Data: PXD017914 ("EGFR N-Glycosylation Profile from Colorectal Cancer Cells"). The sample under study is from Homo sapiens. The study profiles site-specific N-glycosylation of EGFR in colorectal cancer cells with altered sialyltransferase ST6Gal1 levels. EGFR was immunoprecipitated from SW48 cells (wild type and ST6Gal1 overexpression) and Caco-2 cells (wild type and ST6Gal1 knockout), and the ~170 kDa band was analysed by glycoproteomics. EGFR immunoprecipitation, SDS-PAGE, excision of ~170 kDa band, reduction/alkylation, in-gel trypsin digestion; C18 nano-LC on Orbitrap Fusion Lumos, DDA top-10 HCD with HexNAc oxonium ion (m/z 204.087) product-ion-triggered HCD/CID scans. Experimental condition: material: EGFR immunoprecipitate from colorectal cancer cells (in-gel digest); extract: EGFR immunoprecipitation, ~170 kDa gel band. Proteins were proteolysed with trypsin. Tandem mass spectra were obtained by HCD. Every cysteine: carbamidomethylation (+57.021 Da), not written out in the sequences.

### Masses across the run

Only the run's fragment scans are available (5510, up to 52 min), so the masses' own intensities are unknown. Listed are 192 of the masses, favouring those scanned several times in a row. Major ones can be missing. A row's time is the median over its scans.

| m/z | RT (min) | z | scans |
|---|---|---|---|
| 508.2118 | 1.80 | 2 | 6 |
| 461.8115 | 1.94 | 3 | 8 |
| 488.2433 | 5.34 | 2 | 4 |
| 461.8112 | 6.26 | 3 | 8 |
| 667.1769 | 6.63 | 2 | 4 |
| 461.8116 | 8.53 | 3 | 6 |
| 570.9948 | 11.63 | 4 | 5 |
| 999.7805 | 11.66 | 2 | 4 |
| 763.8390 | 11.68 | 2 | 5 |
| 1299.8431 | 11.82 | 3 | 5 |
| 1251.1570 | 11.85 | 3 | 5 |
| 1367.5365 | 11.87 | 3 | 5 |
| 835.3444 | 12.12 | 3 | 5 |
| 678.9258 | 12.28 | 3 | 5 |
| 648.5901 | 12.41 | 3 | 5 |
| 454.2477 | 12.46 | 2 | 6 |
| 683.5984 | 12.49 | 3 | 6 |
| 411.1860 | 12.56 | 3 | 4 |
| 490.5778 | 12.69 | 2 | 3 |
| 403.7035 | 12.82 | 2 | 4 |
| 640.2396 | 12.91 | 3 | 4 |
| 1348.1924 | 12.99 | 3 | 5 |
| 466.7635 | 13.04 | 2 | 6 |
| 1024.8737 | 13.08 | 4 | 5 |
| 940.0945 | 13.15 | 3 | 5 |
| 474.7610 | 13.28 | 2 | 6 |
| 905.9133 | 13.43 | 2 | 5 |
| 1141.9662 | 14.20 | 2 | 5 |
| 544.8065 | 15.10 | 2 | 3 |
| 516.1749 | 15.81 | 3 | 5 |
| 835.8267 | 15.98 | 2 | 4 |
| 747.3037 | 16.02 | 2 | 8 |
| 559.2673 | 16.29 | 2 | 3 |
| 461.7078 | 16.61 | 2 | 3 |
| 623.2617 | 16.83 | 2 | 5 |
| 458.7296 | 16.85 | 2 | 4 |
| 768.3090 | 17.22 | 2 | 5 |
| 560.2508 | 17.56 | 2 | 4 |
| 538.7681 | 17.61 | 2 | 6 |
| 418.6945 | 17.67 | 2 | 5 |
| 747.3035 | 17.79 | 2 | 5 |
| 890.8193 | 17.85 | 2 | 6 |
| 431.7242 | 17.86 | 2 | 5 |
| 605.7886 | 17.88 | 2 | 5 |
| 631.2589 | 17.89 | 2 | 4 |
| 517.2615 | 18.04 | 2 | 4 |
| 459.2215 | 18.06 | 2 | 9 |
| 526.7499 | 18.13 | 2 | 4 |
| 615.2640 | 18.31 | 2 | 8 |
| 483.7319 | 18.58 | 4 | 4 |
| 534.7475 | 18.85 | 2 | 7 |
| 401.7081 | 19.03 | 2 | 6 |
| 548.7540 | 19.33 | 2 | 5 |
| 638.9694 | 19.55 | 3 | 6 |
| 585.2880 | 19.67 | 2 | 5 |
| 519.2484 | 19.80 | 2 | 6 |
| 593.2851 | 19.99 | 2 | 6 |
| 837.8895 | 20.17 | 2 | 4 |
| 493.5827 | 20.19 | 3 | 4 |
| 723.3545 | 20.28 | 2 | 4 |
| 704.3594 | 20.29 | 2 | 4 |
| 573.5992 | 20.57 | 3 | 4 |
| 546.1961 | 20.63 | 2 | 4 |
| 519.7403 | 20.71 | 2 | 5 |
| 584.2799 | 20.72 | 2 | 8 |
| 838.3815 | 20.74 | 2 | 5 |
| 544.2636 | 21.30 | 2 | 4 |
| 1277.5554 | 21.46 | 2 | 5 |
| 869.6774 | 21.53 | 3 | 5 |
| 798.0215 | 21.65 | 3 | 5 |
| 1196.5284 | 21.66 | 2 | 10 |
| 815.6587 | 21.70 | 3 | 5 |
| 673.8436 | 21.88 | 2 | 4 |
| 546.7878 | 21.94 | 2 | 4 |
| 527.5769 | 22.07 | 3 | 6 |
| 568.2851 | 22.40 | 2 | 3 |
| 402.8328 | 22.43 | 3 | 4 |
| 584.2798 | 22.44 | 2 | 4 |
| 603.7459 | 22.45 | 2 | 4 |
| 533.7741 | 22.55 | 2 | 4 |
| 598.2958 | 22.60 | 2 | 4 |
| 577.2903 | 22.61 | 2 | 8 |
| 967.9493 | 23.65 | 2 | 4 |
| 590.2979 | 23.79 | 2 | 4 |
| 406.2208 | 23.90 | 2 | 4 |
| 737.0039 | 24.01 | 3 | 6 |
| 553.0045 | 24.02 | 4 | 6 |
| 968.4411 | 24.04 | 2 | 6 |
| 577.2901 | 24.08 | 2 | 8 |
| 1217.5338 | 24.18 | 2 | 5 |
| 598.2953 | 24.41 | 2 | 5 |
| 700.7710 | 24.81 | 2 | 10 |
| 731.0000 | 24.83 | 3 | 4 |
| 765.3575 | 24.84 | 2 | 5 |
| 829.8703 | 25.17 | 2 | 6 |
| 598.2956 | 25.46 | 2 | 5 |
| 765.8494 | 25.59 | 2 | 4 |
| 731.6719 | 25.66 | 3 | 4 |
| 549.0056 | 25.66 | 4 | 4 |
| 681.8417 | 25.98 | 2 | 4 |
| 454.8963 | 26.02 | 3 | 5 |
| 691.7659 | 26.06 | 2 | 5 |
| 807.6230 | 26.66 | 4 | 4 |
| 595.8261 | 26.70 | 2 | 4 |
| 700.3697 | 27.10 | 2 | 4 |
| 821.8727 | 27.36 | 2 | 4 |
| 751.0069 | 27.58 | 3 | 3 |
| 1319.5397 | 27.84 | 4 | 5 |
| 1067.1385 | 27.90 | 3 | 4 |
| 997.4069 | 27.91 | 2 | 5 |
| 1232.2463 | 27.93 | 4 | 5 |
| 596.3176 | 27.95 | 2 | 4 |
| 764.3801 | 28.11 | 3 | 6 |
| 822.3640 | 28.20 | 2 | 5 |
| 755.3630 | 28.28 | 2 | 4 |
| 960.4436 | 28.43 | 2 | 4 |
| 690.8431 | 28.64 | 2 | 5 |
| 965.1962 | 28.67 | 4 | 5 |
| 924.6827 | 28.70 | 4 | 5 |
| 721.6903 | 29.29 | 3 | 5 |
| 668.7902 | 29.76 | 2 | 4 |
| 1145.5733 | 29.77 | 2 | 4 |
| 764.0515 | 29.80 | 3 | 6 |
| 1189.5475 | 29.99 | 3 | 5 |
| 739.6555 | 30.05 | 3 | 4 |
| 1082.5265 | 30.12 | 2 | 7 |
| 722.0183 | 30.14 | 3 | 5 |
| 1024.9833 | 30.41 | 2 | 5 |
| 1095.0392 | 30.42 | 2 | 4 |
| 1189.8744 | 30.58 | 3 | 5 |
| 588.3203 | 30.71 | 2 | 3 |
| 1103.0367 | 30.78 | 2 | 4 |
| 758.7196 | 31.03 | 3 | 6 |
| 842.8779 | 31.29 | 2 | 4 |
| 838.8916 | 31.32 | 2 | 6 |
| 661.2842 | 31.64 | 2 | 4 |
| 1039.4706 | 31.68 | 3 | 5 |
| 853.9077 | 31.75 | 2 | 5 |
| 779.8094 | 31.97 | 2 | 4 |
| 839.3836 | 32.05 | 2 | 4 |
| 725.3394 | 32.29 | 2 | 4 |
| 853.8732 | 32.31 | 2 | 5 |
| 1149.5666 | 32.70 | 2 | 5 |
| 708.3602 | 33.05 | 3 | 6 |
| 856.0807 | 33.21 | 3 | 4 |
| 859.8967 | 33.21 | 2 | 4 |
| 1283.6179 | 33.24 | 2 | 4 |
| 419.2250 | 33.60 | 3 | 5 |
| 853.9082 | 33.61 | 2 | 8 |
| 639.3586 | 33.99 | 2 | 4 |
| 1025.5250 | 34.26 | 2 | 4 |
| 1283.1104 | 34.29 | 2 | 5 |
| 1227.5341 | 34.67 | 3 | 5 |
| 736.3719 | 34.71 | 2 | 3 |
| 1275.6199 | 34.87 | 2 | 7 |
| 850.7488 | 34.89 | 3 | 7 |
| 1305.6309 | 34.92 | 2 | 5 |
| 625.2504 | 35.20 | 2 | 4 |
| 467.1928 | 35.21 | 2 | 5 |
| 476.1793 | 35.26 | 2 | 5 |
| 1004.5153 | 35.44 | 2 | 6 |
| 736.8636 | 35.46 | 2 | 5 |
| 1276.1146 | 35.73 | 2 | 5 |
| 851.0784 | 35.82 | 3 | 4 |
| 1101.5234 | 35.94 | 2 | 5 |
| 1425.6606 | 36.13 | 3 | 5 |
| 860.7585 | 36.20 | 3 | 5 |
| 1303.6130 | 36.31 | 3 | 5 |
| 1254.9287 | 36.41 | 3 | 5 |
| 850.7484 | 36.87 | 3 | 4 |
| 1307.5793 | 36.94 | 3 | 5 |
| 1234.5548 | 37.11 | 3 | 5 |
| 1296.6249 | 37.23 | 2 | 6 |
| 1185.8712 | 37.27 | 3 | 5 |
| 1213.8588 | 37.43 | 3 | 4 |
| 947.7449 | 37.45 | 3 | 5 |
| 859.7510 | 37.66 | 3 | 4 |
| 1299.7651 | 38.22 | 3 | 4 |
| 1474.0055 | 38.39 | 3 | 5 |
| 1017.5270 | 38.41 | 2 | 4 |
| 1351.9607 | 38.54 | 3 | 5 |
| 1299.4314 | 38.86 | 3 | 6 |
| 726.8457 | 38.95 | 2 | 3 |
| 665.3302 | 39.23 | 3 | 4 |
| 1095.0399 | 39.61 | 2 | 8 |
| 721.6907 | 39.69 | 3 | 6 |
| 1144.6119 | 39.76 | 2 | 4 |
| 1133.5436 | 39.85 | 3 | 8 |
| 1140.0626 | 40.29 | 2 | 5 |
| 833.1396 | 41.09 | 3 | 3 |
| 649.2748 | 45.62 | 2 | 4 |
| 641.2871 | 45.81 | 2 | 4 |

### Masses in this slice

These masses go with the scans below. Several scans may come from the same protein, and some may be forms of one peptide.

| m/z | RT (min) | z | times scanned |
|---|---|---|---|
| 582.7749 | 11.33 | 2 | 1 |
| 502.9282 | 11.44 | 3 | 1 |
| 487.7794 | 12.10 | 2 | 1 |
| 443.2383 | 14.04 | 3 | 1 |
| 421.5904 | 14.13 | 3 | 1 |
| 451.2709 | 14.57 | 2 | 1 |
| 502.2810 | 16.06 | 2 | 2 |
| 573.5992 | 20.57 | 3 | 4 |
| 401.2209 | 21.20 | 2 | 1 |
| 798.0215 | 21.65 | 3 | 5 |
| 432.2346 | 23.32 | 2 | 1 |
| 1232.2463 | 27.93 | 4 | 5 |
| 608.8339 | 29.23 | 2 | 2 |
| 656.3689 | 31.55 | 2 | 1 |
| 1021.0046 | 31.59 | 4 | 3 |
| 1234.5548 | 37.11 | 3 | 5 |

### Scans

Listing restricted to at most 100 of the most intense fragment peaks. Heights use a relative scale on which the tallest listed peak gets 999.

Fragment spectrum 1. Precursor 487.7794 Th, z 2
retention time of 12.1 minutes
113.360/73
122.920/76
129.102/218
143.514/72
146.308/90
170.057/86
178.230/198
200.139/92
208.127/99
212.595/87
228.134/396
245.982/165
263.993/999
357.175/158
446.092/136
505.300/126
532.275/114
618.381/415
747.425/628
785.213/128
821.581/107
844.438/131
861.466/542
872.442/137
Peaks accounted for: 505.300 y4, 618.381 y5 +I, 747.425 y6 +E, 861.466 y7 +N, 228.134 b2 +LN, 357.175 b3 +E, 129.102 y1-H2O, 844.438 y7-NH3, 200.139 a2
Possible sequences:
1) LNEITKEK (0.95)

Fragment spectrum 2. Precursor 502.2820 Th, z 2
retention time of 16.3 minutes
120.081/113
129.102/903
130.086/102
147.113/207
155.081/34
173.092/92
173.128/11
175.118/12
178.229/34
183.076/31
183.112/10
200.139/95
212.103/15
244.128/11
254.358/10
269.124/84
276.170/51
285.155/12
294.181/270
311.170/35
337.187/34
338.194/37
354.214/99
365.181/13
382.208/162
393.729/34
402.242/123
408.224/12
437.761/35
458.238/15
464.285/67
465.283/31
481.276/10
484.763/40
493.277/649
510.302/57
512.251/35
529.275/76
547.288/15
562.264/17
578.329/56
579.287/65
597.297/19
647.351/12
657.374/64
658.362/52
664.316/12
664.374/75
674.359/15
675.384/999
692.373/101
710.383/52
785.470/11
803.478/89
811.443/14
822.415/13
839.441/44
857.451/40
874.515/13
Peaks accounted for: 147.113 y1 +K, 294.181 y2 +F, 464.285 y4 +GI, 578.329 y5 +N, 675.384 y6 +P, 338.194 y6^2, 803.478 y7 +K, 402.242 y7^2, 874.515 y8 +A, 437.761 y8^2, 597.297 b6, 710.383 b7 +I, 857.451 b8 +F, 129.102 y1-H2O, 130.086 y1-NH3, 276.170 y2-H2O, 658.362 y6-NH3, 393.729 y7-NH3^2, 183.076 b2-H2O, 311.170 b3-H2O, 408.224 b4-H2O, 579.287 b6-H2O, 692.373 b7-H2O, 839.441 b8-H2O, 173.092 a2, 493.277 precursor-H2O^2, 200.139 AK internal, 212.103 PN internal, 269.124 PNG internal, 285.155 NGI internal, 382.208 PNGI internal, 529.275 PNGIF internal, 120.081 Imm-F
Possible sequences:
1) EAKPNGIFK (0.99)

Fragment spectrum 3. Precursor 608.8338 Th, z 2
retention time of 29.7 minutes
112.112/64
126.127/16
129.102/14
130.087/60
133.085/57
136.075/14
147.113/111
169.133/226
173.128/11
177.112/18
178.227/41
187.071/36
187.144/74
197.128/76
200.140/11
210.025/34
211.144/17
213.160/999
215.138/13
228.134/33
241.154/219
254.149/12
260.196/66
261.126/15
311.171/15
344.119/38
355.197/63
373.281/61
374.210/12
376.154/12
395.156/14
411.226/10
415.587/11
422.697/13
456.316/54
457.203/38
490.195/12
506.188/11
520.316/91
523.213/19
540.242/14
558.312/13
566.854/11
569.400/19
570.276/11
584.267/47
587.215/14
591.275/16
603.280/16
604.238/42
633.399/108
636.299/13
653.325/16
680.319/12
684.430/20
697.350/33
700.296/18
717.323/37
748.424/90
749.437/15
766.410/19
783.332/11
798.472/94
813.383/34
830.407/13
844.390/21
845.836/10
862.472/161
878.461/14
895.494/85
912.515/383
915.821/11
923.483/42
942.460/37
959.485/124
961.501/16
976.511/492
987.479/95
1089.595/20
Peaks accounted for: 147.113 y1 +K, 260.196 y2 +I, 373.281 y3 +L, 520.316 y4 +M[Oxidation], 633.399 y5 +I, 748.424 y6 +D, 862.472 y7 +N, 976.511 y8 +N, 1089.595 y9 +L, 241.154 b2 +[Delta:H(2)C(2)]-TL, 355.197 b3 +N, 584.267 b5 +ND, 697.350 b6 +I, 844.390 b7 +M[Oxidation], 129.102 y1-H2O, 130.087 y1-NH3, 456.316 y4-CH4SO, 569.400 y5-CH4SO, 684.430 y6-CH4SO, 798.472 y7-CH4SO, 912.515 y8-CH4SO, 959.485 y8-NH3, 680.319 b6-NH3, 213.160 a2, 200.140 LN-CO internal, 228.134 LN internal, 261.126 IM[Oxidation] internal, 344.119 NND internal, 374.210 IM[Oxidation]L internal, 376.154 DIM[Oxidation] internal, 457.203 LNND internal, 490.195 NDIM[Oxidation] internal
Possible sequences:
1) [Delta:H(2)C(2)]-TLNNDIM[Oxidation]LIK (0.80)

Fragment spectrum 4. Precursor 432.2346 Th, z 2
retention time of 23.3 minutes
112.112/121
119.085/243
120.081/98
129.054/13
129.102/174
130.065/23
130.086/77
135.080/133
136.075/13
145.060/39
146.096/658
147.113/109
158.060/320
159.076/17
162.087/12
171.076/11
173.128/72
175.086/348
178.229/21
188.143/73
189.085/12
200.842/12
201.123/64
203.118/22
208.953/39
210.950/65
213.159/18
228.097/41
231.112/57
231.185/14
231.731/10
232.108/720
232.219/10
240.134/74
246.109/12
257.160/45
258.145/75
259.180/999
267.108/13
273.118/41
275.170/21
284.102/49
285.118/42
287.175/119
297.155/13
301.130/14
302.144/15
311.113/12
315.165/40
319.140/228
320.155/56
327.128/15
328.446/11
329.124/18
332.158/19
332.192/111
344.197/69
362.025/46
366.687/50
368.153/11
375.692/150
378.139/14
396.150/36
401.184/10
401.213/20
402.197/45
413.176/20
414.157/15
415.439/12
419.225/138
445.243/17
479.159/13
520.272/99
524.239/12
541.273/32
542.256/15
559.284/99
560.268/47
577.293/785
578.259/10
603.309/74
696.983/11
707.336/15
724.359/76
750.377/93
Peaks accounted for: 147.113 y1 +K, 275.170 y2 +Q, 332.192 y3 +G, 419.225 y4 +S, 520.272 y5 +T, 577.293 y6 +G, 724.359 y7 +F, 287.175 b2 +[Delta:H(2)C(2)]-LF, 344.197 b3 +G, 445.243 b4 +T, 129.102 y1-H2O, 130.086 y1-NH3, 257.160 y2-H2O, 258.145 y2-NH3, 315.165 y3-NH3, 401.213 y4-H2O, 402.197 y4-NH3, 559.284 y6-H2O, 560.268 y6-NH3, 707.336 y7-NH3, 112.112 a1, 259.180 a2, 145.060 SG internal, 159.076 GT internal, 171.076 TS-H2O internal, 189.085 TS internal, 228.097 GTS-H2O internal, 246.109 GTS internal, 273.118 SGQ internal, 120.081 Imm-F
Possible sequences:
1) [Delta:H(2)C(2)]-LFGTSGQK (0.85)

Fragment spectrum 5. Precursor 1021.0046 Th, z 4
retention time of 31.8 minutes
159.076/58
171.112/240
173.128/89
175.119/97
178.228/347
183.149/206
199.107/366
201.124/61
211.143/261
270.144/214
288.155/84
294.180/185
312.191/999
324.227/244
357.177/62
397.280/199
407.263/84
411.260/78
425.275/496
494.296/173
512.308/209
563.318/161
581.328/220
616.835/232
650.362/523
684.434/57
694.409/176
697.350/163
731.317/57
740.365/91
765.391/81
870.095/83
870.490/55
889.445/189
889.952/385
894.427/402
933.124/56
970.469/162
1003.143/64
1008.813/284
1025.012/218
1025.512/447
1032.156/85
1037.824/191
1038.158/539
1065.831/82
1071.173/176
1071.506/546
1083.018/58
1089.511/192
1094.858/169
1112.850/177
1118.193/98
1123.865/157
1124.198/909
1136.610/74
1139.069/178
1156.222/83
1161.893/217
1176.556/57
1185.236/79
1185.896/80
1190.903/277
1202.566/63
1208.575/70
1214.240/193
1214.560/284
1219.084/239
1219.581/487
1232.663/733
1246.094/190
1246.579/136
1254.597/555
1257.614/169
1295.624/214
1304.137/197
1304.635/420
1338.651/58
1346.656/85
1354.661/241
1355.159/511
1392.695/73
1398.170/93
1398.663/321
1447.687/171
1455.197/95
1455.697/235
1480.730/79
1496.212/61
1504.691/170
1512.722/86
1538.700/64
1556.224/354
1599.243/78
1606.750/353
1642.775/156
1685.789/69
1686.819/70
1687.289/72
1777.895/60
Peaks accounted for: 175.119 y1 +R, 650.362 y5, 765.391 y6 +D, 894.427 y7 +E, 1232.663 y10 +PIK, 616.835 y10^2, 1392.695 y11 +C, 740.365 y12^2 +S, 1777.895 y15 +GLQ, 889.445 y15^2, 1025.012 y17^2 +RN[Deamidated], 1139.069 y19^2 +ID, 1219.084 y20^2 +C, 1254.597 y21^2 +A, 1304.137 y22^2 +V, 1354.661 y23^2 +T, 1398.170 y24^2 +S, 1455.197 y25^2 +N, 970.469 y25^3, 1071.173 y28^3 +TSN, 1094.858 y29^3 +A, 1123.865 y30^3 +S, 1219.581 y33^3 +SSL, 199.107 b2 +TP, 312.191 b3 +L, 425.275 b4 +L, 512.308 b5 +S, 870.490 b9, 1246.094 y21-NH3^2, 1295.624 y22-NH3^2, 294.180 b3-H2O, 407.263 b4-H2O, 494.296 b5-H2O, 581.328 b6-H2O, 694.409 b7-H2O, 171.112 a2, 397.280 a4, 159.076 SA internal, 173.128 LS-CO internal, 183.149 PL-CO internal, 201.124 LS internal, 211.143 PL internal, 270.144 LSS-H2O internal, 288.155 LSS internal, 324.227 PLL internal, 411.260 PLLS internal, 889.952 y15^2+i, 1025.512 y17^2+i, 1071.506 y28^3+i, 1304.635 y22^2+i, 1355.159 y23^2+i, 1455.697 y25^2+i
Possible sequences:
1) TPLLSSLSATSNNSTVACIDRN[Deamidated]GLQSCPIKEDSFLQR (0.98)

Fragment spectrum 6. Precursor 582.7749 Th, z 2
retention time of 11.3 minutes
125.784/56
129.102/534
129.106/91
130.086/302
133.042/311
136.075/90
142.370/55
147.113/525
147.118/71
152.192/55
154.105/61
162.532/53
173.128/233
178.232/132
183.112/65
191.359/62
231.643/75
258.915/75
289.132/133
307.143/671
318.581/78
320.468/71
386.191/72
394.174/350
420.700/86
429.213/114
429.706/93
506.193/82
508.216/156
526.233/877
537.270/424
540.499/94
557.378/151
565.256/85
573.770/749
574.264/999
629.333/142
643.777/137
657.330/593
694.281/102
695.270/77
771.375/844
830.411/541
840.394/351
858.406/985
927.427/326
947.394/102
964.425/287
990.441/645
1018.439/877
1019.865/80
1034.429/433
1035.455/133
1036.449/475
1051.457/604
Peaks accounted for: 147.113 y1 +K, 307.143 y2 +C, 394.174 y3 +S, 508.216 y4 +N, 694.281 y6 +GE, 964.425 y8 +NR, 1051.457 y9 +S, 526.233 y9^2, 657.330 b6, 771.375 b7 +N, 386.191 b7^2, 858.406 b8 +S, 429.706 b8^2, 1018.439 b9 +C, 129.102 y1-H2O, 130.086 y1-NH3, 289.132 y2-H2O, 947.394 y8-NH3, 1034.429 y9-NH3, 183.112 b2-H2O, 840.394 b8-H2O, 420.700 b8-H2O^2, 173.128 a2, 629.333 a6, 830.411 a8, 990.441 a9, 573.770 precursor-H2O^2, 574.264 precursor-NH3^2, 133.042 Imm-C(cam)
Possible sequences:
1) ISNRGENSCK (0.99)

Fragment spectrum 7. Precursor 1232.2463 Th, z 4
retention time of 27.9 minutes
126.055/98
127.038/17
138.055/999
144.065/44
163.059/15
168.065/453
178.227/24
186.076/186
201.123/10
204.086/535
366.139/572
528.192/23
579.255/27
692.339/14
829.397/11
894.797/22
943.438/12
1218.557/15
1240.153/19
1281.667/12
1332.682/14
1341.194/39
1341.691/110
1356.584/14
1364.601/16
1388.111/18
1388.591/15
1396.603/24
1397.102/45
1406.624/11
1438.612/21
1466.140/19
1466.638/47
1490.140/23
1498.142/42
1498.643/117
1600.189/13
Peaks accounted for: 579.255 y5, 692.339 y6 +L, 829.397 y7 +H, 943.438 y8 +N, 1218.557 y10 +FQ, 201.123 a2, 138.055 HexNAc fragment oxonium, 144.065 HexNAc fragment oxonium, 168.065 HexNAc-2H2O oxonium, 186.076 HexNAc-H2O oxonium, 204.086 HexNAc oxonium, 366.139 HexHexNAc oxonium, 528.192 Hex2HexNAc oxonium, 1388.591 Y0^2, 1490.140 Y1^2
Possible sequences:
1) DIVSSDFLSN[Glycan:HexNAc5Hex7]M[Oxidation]SMDFQNHLGSCQK (0.90)

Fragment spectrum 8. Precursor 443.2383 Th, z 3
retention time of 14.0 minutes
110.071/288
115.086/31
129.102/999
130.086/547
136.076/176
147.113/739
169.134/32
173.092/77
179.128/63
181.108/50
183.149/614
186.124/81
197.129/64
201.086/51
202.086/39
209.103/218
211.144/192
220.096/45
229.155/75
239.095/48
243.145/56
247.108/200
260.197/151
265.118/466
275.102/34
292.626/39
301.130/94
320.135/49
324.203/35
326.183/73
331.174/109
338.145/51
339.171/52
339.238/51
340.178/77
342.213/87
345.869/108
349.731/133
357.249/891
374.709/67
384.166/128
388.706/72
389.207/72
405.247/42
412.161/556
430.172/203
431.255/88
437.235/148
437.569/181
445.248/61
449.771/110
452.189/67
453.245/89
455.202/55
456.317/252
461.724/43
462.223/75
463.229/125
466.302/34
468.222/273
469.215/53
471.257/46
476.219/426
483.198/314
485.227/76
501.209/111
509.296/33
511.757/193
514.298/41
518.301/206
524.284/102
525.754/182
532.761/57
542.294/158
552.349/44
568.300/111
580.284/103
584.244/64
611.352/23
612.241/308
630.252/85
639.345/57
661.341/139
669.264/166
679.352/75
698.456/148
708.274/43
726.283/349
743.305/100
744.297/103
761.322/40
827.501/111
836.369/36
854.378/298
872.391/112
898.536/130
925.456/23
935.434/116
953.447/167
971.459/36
Peaks accounted for: 147.113 y1 +K, 260.197 y2 +I, 357.249 y3 +P, 179.128 y3^2, 456.317 y4 +V, 698.456 y7 +GGK, 349.731 y7^2, 827.501 y8 +E, 898.536 y9 +A, 449.771 y9^2, 518.301 y10^2 +H, 345.869 y10^3, 430.172 b3 +EYH, 501.209 b4 +A, 630.252 b5 +E, 744.297 b7 +GG, 872.391 b8 +K, 971.459 b9 +V, 129.102 y1-H2O, 130.086 y1-NH3, 339.238 y3-H2O, 405.247 y8-H2O^2, 509.296 y10-H2O^2, 275.102 b2-H2O, 412.161 b3-H2O, 483.198 b4-H2O, 612.241 b5-H2O, 669.264 b6-H2O, 726.283 b7-H2O, 854.378 b8-H2O, 953.447 b9-H2O, 525.754 b10-H2O^2, 265.118 a2, 437.235 precursor-H2O^3, 169.134 VP-CO internal, 173.092 AE-CO internal, 181.108 HA-CO internal, 183.149 PI-CO internal, 186.124 GK internal, 197.129 VP internal, 201.086 AE internal, 209.103 HA internal, 211.144 PI internal, 243.145 GGK internal, 301.130 YH internal, 320.135 HAE-H2O internal, 338.145 HAE internal, 342.213 GGKV internal, 110.071 Imm-H, 136.076 Imm-Y, 437.569 precursor-H2O^3+i
Possible sequences:
1) EYHAEGGKVPIK (0.99)

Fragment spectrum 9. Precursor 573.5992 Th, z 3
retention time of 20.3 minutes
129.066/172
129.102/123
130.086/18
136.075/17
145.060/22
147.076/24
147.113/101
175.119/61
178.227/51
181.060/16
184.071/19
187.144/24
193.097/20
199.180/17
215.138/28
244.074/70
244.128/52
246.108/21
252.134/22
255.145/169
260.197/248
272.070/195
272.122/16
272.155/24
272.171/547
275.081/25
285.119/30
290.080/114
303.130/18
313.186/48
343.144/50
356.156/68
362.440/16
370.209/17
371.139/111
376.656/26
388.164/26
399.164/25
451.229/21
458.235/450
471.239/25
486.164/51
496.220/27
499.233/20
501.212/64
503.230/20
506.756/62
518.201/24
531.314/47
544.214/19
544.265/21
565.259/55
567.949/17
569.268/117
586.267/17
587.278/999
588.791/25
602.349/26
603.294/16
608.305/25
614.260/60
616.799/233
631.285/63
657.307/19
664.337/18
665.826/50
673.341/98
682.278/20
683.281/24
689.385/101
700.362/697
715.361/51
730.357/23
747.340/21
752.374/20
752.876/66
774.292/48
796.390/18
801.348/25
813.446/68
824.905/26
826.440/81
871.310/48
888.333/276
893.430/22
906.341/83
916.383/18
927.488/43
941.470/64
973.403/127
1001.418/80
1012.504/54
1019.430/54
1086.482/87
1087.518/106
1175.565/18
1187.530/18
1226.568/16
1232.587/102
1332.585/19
Peaks accounted for: 175.119 y1 +R, 272.171 y2 +P, 458.235 y4 +GE, 587.278 y5 +E, 700.362 y6 +L, 813.446 y7 +L, 927.488 y8 +N, 1087.518 y9 +C, 544.265 y9^2, 608.305 y10^2 +K, 665.826 y11^2 +D, 715.361 y12^2 +V, 290.080 b2 +EC, 906.341 b7, 1019.430 b8 +L, 631.285 b10^2 +LE, 255.145 y2-NH3, 569.268 y5-H2O, 657.307 y11-NH3^2, 272.070 b2-H2O, 371.139 b3-H2O, 486.164 b4-H2O, 614.260 b5-H2O, 774.292 b6-H2O, 888.333 b7-H2O, 1001.418 b8-H2O, 501.212 b8-H2O^2, 244.128 DK internal, 275.081 CN internal, 388.164 CNL internal, 503.230 CVDK internal, 518.201 DKCN internal
Possible sequences:
1) ECVDKCNLLEGEPR (0.99)

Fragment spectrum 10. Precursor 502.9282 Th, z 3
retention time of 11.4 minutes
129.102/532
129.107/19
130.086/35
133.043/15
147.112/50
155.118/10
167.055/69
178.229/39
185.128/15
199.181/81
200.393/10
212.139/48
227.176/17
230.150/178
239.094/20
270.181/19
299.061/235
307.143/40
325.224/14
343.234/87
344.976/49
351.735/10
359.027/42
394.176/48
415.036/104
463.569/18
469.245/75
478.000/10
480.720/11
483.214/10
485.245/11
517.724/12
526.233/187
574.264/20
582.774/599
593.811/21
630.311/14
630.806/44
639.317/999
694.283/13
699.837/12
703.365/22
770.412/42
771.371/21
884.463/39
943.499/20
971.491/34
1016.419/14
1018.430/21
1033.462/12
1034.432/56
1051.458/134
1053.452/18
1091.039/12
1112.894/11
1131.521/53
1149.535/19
Against scan 6, this peptide measures about 342.23 Da heavier. The peaks in common include scan 6's y1, y2, y3, y6, y9 and y9^2.
Peaks accounted for: 147.112 y1 +K, 307.143 y2 +C, 394.176 y3 +S, 694.283 y6 +GEN, 1051.458 y9 +SNR, 526.233 y9^2, 582.774 y10^2 +I, 639.317 y11^2 +I, 703.365 y12^2 +K, 469.245 y12^3, 230.150 b2 +TK, 343.234 b3 +I, 129.102 y1-H2O, 130.086 y1-NH3, 1034.432 y9-NH3, 517.724 y9-NH3^2, 574.264 y10-NH3^2, 630.311 y11-H2O^2, 630.806 y11-NH3^2, 212.139 b2-H2O, 325.224 b3-H2O, 199.181 II-CO internal, 227.176 II internal, 133.043 Imm-C(cam)
Possible sequences:
1) TKIISNRGENSCK (0.99)

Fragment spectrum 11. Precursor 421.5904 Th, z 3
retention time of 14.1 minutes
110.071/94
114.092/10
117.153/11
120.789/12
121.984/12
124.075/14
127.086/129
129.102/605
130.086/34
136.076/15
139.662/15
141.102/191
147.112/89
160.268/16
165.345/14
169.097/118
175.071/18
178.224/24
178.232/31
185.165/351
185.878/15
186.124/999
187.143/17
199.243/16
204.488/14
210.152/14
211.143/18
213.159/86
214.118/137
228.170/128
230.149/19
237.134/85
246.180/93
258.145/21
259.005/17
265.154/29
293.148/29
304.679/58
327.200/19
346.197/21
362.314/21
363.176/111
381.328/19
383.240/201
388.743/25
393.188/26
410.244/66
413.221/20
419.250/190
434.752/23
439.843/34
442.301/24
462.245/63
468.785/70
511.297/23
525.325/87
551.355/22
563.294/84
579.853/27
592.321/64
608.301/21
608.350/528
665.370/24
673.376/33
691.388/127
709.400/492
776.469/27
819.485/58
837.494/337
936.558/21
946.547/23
Peaks accounted for: 147.112 y1 +K, 246.180 y2 +V, 383.240 y3 +H, 511.297 y4 +Q, 608.350 y5 +P, 304.679 y5^2, 709.400 y6 +T, 837.494 y7 +K, 419.250 y7^2, 936.558 y8 +V, 468.785 y8^2, 525.325 y9^2 +L, 214.118 b2 +NV, 327.200 b3 +L, 129.102 y1-H2O, 130.086 y1-NH3, 228.170 y2-H2O, 691.388 y6-H2O, 346.197 y6-H2O^2, 819.485 y7-H2O, 410.244 y7-H2O^2, 186.124 a2, 185.165 VL-CO internal, 213.159 VL internal, 230.149 KT internal, 237.134 HV internal, 363.176 PQH internal, 442.301 LVKT internal, 462.245 PQHV internal, 110.071 Imm-H
Possible sequences:
1) NVLVKTPQHVK (0.99)

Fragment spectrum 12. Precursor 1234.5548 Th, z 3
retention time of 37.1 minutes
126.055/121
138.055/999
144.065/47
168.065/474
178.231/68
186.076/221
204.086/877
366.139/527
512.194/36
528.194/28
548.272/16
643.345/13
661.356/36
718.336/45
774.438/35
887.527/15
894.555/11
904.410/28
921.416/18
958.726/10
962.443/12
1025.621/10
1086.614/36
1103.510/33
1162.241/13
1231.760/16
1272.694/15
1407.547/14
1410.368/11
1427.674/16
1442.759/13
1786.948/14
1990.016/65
Peaks accounted for: 548.272 b5, 661.356 b6 +L, 774.438 b7 +L, 887.527 b8 +I, 1086.614 b10 +QA, 1272.694 b11 +W, 643.345 b6-H2O, 138.055 HexNAc fragment oxonium, 144.065 HexNAc fragment oxonium, 168.065 HexNAc-2H2O oxonium, 186.076 HexNAc-H2O oxonium, 204.086 HexNAc oxonium, 366.139 HexHexNAc oxonium, 512.194 HexHexNAcFuc oxonium, 528.194 Hex2HexNAc oxonium, 1786.948 Y0, 1990.016 Y1
Possible sequences:
1) EITGFLLIQAWPENR with an N-glycan of about 1915 Da, composition not settled (0.90)

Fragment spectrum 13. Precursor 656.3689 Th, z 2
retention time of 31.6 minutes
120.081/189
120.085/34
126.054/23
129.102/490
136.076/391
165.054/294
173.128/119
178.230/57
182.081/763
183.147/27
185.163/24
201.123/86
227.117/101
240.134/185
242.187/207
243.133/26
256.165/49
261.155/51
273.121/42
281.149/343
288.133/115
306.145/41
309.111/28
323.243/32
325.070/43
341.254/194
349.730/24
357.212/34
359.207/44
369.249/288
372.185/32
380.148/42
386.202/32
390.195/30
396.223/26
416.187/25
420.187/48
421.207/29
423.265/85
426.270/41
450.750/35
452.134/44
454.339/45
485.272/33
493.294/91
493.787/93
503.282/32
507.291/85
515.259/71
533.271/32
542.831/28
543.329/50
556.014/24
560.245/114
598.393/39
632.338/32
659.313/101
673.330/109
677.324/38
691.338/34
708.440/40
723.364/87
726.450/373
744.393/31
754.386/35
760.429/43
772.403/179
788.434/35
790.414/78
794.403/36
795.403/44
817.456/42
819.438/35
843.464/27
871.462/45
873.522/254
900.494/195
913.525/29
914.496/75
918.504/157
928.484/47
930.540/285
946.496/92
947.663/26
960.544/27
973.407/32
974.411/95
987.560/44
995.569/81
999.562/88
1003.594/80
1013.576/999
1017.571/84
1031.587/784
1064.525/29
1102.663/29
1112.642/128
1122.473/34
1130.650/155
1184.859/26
Peaks accounted for: 182.081 y1 +Y, 281.149 y2 +V, 242.187 b2 +IK, 341.254 b3 +V, 454.339 b4 +L, 598.393 b6 +GS, 726.450 b8 +GA, 873.522 b9 +F, 930.540 b10 +G, 1031.587 b11 +T, 1130.650 b12 +V, 421.207 y4-H2O, 323.243 b3-H2O, 708.440 b8-H2O, 1013.576 b11-H2O, 507.291 b11-H2O^2, 1112.642 b12-H2O, 1003.594 a11, 1102.663 a12, 173.128 TV-CO internal, 201.123 TV internal, 273.121 GSGA internal, 288.133 FGT-H2O internal, 306.145 FGT internal, 357.212 VLGS internal, 120.081 Imm-F, 136.076 Imm-Y
Possible sequences:
1) IKVLGSGAFGTVY (0.99)

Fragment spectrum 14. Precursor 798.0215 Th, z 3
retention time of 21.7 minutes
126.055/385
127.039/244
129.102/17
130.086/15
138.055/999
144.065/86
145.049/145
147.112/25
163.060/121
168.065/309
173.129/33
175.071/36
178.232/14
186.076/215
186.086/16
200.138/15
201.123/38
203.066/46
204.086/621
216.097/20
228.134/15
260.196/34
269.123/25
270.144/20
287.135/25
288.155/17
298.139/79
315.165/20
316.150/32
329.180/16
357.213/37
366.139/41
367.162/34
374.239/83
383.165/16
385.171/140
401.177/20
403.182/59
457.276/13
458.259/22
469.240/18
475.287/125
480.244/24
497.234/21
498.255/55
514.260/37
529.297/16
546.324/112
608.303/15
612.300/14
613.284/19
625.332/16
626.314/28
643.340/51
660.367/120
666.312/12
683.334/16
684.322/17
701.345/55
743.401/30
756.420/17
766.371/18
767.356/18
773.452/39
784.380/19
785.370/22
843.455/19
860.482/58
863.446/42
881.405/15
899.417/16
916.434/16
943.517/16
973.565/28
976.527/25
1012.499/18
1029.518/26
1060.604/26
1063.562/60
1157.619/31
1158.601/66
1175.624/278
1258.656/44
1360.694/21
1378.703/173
Peaks accounted for: 147.112 y1 +K, 260.196 y2 +I, 374.239 y3 +N, 475.287 y4 +T, 546.324 y5 +A, 660.367 y6 +N, 773.452 y7 +I, 860.482 y8 +S, 973.565 y9 +L, 1060.604 y10 +S, 203.066 b2 +DS, 316.150 b3 +L, 403.182 b4 +S, 701.345 b7 +INA, 916.434 b9 +TN, 1029.518 b10 +I, 129.102 y1-H2O, 130.086 y1-NH3, 357.213 y3-NH3, 457.276 y4-H2O, 458.259 y4-NH3, 529.297 y5-NH3, 643.340 y6-NH3, 756.420 y7-NH3, 843.455 y8-NH3, 298.139 b3-H2O, 385.171 b4-H2O, 498.255 b5-H2O, 612.300 b6-H2O, 613.284 b6-NH3, 683.334 b7-H2O, 684.322 b7-NH3, 784.380 b8-H2O, 785.370 b8-NH3, 899.417 b9-NH3, 1012.499 b10-NH3, 175.071 a2, 288.155 a3, 138.055 HexNAc fragment oxonium, 144.065 HexNAc fragment oxonium, 168.065 HexNAc-2H2O oxonium, 186.076 HexNAc-H2O oxonium, 204.086 HexNAc oxonium, 366.139 HexHexNAc oxonium, 1175.624 Y0, 1378.703 Y1, 173.129 SL-CO internal, 186.086 NA internal, 200.138 IN-CO internal, 201.123 SL internal, 216.097 TN internal, 228.134 IN internal, 269.123 NAT-H2O internal, 287.135 NAT internal, 315.165 SIN internal, 329.180 TNI internal, 401.177 NATN internal
Possible sequences:
1) DSLSIN[Glycan:HexNAc2Hex5]ATNIK (0.90)

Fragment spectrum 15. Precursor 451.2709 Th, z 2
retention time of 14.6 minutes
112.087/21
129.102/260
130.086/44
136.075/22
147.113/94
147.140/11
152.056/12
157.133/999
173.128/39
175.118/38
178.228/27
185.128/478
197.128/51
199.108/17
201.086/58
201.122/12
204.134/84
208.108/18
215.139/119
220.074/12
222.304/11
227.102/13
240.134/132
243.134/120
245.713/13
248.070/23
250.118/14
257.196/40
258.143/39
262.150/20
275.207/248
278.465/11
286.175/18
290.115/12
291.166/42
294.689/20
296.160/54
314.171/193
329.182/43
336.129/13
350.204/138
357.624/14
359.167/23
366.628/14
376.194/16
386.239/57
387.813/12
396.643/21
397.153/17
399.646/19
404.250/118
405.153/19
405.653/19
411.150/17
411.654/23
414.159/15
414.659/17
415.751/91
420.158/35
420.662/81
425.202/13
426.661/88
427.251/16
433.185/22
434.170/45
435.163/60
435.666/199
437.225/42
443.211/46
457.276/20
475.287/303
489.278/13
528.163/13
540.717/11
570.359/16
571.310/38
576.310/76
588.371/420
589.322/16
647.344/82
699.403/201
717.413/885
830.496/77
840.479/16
Peaks accounted for: 147.113 y1 +K, 275.207 y2 +K, 404.250 y3 +E, 475.287 y4 +A, 588.371 y5 +I, 294.689 y5^2, 717.413 y6 +E, 830.496 y7 +L, 415.751 y7^2, 185.128 b2 +AL, 314.171 b3 +E, 427.251 b4 +I, 129.102 y1-H2O, 130.086 y1-NH3, 257.196 y2-H2O, 386.239 y3-H2O, 457.276 y4-H2O, 570.359 y5-H2O, 699.403 y6-H2O, 350.204 y6-H2O^2, 296.160 b3-H2O, 157.133 a2, 286.175 a3, 201.086 AE internal, 215.139 LE-CO internal, 240.134 EK-H2O internal, 243.134 LE internal, 258.143 EK internal, 329.182 AEK internal, 443.211 EIAE internal
Possible sequences:
1) ALEIAEKK (0.99)

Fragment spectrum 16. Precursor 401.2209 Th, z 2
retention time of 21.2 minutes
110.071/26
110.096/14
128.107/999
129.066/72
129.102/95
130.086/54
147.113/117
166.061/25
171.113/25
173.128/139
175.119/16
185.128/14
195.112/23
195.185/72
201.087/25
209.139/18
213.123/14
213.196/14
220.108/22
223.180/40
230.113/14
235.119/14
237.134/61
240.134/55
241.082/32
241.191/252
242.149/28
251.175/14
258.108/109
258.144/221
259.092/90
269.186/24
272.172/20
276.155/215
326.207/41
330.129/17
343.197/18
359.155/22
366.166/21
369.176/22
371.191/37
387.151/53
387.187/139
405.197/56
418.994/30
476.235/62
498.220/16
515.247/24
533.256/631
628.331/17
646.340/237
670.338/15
Peaks accounted for: 147.113 y1 +K, 276.155 y2 +E, 405.197 y3 +E, 476.235 y4 +A, 533.256 y5 +G, 646.340 y6 +L, 269.186 b2 +[Acetyl]-LL, 326.207 b3 +G, 129.102 y1-H2O, 130.086 y1-NH3, 258.144 y2-H2O, 387.187 y3-H2O, 515.247 y5-H2O, 628.331 y6-H2O, 251.175 b2-H2O, 128.107 a1, 241.191 a2, 129.066 GA internal, 171.113 LG internal, 201.087 AE internal, 241.082 EE-H2O internal, 242.149 LGA internal, 258.108 GAE internal, 259.092 EE internal, 330.129 AEE internal, 371.191 LGAE internal, 387.151 GAEE internal
Possible sequences:
1) [Acetyl]-LLGAEEK (0.85)

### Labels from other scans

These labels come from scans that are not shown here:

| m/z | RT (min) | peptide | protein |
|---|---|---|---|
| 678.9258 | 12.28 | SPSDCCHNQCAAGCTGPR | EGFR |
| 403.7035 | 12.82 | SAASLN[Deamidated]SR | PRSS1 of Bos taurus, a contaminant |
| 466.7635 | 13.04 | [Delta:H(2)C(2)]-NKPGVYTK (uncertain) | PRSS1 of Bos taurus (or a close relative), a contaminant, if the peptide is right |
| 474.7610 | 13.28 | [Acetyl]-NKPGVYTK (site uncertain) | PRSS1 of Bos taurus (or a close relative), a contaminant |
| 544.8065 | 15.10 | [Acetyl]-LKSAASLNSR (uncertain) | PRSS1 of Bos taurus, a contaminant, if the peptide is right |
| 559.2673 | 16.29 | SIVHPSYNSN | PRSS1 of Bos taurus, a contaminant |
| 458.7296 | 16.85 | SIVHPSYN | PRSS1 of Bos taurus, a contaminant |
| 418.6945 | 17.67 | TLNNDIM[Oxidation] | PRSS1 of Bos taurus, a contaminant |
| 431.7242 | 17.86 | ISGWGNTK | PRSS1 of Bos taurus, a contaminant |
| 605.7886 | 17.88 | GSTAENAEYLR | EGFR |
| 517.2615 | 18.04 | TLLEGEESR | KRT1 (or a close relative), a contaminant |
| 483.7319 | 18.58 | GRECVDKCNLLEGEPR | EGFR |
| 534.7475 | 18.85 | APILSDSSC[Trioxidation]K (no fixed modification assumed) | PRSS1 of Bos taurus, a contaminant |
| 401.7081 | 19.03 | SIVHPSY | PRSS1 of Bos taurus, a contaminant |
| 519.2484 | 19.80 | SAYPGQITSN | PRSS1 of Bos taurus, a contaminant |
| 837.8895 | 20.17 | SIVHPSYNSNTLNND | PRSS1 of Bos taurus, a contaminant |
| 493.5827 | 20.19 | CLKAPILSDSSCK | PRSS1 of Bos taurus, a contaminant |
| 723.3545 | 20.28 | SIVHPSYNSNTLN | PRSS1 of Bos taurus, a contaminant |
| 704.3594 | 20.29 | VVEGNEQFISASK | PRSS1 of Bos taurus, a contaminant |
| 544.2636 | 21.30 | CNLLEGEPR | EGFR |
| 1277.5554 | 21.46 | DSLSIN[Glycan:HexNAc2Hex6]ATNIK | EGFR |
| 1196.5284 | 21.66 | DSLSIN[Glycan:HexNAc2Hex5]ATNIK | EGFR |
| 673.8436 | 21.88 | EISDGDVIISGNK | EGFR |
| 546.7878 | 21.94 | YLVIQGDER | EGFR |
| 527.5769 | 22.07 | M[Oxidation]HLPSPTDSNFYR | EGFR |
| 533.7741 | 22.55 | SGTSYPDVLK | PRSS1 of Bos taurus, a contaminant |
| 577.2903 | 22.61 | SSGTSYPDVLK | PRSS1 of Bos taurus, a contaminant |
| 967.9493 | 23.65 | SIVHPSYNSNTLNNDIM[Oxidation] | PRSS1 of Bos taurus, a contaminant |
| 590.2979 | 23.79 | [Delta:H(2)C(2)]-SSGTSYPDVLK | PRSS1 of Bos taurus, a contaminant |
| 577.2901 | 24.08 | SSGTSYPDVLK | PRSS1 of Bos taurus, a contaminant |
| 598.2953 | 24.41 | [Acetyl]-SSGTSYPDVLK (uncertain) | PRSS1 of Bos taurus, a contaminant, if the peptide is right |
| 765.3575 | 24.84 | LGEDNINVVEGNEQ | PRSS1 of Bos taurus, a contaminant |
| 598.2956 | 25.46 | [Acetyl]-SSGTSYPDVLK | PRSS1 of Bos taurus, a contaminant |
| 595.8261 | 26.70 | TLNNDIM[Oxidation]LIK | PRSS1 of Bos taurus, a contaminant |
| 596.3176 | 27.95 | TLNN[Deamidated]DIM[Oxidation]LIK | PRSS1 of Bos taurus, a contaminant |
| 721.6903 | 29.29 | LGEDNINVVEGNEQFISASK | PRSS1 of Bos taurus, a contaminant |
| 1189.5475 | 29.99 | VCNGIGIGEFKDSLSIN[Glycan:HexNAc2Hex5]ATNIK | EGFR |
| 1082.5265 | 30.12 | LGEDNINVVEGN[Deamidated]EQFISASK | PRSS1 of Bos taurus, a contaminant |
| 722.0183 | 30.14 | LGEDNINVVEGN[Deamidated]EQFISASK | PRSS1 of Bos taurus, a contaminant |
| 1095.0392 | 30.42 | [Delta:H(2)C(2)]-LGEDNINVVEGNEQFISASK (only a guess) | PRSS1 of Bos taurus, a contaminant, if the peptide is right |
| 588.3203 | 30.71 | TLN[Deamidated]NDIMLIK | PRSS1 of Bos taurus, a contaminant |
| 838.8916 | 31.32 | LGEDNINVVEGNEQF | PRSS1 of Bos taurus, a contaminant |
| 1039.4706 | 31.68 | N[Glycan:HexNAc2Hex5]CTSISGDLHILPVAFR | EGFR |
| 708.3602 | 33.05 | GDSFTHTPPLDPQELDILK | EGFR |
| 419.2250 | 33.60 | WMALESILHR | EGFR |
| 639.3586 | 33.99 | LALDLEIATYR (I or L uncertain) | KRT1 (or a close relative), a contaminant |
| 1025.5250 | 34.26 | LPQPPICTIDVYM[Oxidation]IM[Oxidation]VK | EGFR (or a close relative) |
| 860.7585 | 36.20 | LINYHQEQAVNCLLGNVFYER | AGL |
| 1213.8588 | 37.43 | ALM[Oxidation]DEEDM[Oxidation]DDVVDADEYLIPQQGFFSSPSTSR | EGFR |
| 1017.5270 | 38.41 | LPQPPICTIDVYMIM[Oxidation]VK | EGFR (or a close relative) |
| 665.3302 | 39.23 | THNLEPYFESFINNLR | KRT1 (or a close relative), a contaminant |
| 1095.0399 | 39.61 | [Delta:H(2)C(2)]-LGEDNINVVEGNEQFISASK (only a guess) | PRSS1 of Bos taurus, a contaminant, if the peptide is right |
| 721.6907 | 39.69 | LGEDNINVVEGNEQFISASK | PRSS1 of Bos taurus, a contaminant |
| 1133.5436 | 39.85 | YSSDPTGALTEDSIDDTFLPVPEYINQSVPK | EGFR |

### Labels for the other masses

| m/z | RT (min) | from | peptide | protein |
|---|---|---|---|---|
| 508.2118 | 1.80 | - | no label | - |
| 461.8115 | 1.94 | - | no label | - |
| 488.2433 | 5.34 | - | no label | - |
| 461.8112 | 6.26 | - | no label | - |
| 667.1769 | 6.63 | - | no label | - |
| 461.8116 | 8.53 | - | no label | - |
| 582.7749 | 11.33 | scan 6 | ISNRGENSCK | EGFR |
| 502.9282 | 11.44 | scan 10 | TKIISNRGENSCK | EGFR |
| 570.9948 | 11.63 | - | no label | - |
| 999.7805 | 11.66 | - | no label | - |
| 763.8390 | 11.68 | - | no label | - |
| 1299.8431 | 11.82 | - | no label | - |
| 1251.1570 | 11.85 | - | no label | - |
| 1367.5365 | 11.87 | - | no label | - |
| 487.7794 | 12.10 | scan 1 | LNEITKEK | AGL |
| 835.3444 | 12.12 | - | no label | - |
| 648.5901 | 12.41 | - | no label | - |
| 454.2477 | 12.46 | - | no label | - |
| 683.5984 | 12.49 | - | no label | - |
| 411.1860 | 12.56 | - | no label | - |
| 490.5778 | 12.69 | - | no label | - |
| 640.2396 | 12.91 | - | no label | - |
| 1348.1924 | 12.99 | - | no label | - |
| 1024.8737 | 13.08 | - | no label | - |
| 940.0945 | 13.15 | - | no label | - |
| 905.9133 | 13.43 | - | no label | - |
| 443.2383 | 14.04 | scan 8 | EYHAEGGKVPIK | EGFR |
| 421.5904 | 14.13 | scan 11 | NVLVKTPQHVK | EGFR |
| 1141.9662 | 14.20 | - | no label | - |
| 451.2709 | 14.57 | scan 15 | ALEIAEKK | AGL |
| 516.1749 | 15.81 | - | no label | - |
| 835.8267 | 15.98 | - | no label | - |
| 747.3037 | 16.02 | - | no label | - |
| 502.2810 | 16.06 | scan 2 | EAKPNGIFK | EGFR |
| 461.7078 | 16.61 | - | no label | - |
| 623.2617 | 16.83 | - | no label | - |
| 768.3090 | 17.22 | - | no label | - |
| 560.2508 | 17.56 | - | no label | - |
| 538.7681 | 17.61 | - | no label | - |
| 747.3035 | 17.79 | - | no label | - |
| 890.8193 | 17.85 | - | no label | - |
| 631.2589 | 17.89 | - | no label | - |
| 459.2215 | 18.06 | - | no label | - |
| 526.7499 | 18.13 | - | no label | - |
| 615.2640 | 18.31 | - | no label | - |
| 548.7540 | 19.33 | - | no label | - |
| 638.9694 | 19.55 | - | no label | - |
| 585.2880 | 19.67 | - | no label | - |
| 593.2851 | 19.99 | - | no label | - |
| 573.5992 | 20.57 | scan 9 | ECVDKCNLLEGEPR | EGFR |
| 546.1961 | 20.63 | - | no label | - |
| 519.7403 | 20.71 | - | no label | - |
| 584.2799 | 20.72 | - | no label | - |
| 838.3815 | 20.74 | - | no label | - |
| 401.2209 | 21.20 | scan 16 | [Acetyl]-LLGAEEK | EGFR (or a close relative) |
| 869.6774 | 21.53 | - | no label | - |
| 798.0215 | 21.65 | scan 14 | DSLSIN[Glycan:HexNAc2Hex5]ATNIK | EGFR |
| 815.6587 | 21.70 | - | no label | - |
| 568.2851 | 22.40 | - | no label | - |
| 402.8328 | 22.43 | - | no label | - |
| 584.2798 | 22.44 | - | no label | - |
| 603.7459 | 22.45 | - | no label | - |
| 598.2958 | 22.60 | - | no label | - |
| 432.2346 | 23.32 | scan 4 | [Delta:H(2)C(2)]-LFGTSGQK | EGFR |
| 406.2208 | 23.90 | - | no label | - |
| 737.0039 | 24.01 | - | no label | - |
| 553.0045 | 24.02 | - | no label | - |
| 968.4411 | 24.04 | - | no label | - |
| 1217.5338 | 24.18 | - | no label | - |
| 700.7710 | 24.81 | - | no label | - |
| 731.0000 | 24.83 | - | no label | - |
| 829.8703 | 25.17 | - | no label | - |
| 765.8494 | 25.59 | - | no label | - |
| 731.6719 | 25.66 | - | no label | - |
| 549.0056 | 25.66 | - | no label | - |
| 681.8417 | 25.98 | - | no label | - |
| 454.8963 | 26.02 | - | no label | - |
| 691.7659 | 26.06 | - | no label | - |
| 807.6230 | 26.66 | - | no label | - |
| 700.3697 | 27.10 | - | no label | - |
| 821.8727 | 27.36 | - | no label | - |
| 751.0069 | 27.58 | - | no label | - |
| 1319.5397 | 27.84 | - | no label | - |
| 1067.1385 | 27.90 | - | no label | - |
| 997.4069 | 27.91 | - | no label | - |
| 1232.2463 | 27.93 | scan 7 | DIVSSDFLSN[Glycan:HexNAc5Hex7]M[Oxidation]SMDFQNHLGSCQK | EGFR |
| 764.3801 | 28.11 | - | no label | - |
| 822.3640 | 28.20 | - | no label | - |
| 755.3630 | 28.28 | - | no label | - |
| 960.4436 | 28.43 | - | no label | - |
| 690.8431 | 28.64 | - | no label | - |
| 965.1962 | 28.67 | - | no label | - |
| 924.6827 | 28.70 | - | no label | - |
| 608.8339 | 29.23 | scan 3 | [Delta:H(2)C(2)]-TLNNDIM[Oxidation]LIK (uncertain) | PRSS1 of Bos taurus, a contaminant, if the peptide is right |
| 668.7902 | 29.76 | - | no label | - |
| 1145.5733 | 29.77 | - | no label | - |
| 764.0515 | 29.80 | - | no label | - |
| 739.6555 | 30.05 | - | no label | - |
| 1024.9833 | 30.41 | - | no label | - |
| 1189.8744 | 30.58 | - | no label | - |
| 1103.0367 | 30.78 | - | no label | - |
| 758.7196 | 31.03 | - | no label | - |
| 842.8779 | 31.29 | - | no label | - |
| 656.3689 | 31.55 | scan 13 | IKVLGSGAFGTVY | EGFR |
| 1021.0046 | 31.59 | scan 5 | TPLLSSLSATSNNSTVACIDRN[Deamidated]GLQSCPIKEDSFLQR | EGFR |
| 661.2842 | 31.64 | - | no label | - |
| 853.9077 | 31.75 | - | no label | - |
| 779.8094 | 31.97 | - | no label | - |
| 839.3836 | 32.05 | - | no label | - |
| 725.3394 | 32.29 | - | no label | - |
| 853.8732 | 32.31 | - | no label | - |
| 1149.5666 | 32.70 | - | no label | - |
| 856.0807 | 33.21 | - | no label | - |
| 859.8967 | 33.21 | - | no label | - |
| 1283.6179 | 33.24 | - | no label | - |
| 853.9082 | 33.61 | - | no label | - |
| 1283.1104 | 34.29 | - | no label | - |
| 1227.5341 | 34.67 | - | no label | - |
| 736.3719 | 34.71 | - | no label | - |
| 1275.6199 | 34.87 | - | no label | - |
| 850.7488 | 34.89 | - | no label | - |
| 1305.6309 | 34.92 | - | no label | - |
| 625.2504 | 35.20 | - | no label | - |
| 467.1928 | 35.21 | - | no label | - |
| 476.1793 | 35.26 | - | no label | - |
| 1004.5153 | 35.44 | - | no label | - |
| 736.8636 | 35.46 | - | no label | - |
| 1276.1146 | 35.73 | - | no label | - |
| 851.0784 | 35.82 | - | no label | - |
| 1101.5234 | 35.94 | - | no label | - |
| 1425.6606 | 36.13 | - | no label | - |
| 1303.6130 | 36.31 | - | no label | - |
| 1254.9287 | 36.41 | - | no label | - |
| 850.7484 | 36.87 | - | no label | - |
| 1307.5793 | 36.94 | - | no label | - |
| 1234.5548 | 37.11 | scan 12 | EITGFLLIQAWPENR with an N-glycan of about 1915 Da, composition not settled | EGFR |
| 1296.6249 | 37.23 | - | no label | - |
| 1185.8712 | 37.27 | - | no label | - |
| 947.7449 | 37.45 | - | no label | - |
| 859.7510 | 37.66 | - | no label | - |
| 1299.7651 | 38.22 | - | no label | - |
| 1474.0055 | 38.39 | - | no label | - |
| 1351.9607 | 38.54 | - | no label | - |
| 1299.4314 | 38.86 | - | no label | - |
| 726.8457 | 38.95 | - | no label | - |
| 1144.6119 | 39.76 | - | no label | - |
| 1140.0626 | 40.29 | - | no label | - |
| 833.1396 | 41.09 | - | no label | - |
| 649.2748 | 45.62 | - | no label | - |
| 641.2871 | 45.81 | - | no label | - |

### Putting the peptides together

- Scans 1 and 15: 2 peptides of Glycogen debranching enzyme (AGL, P35573). These scans cover residues 1070-1077 and 1400-1407 of its 1532 residues.
- Scans 2, 4, 5, 6, 7, 8, 9, 10, 11, 12, 13, 14 and 16: 13 peptides of Epidermal growth factor receptor (EGFR, P00533). These scans cover residues 166-189, 347-357, 400-414, 480-500, 534-547, 715-727, 842-852, 861-879, 1032-1068 and 1180-1188 of its 1210 residues. 1 of the peptides could also come from a close relative.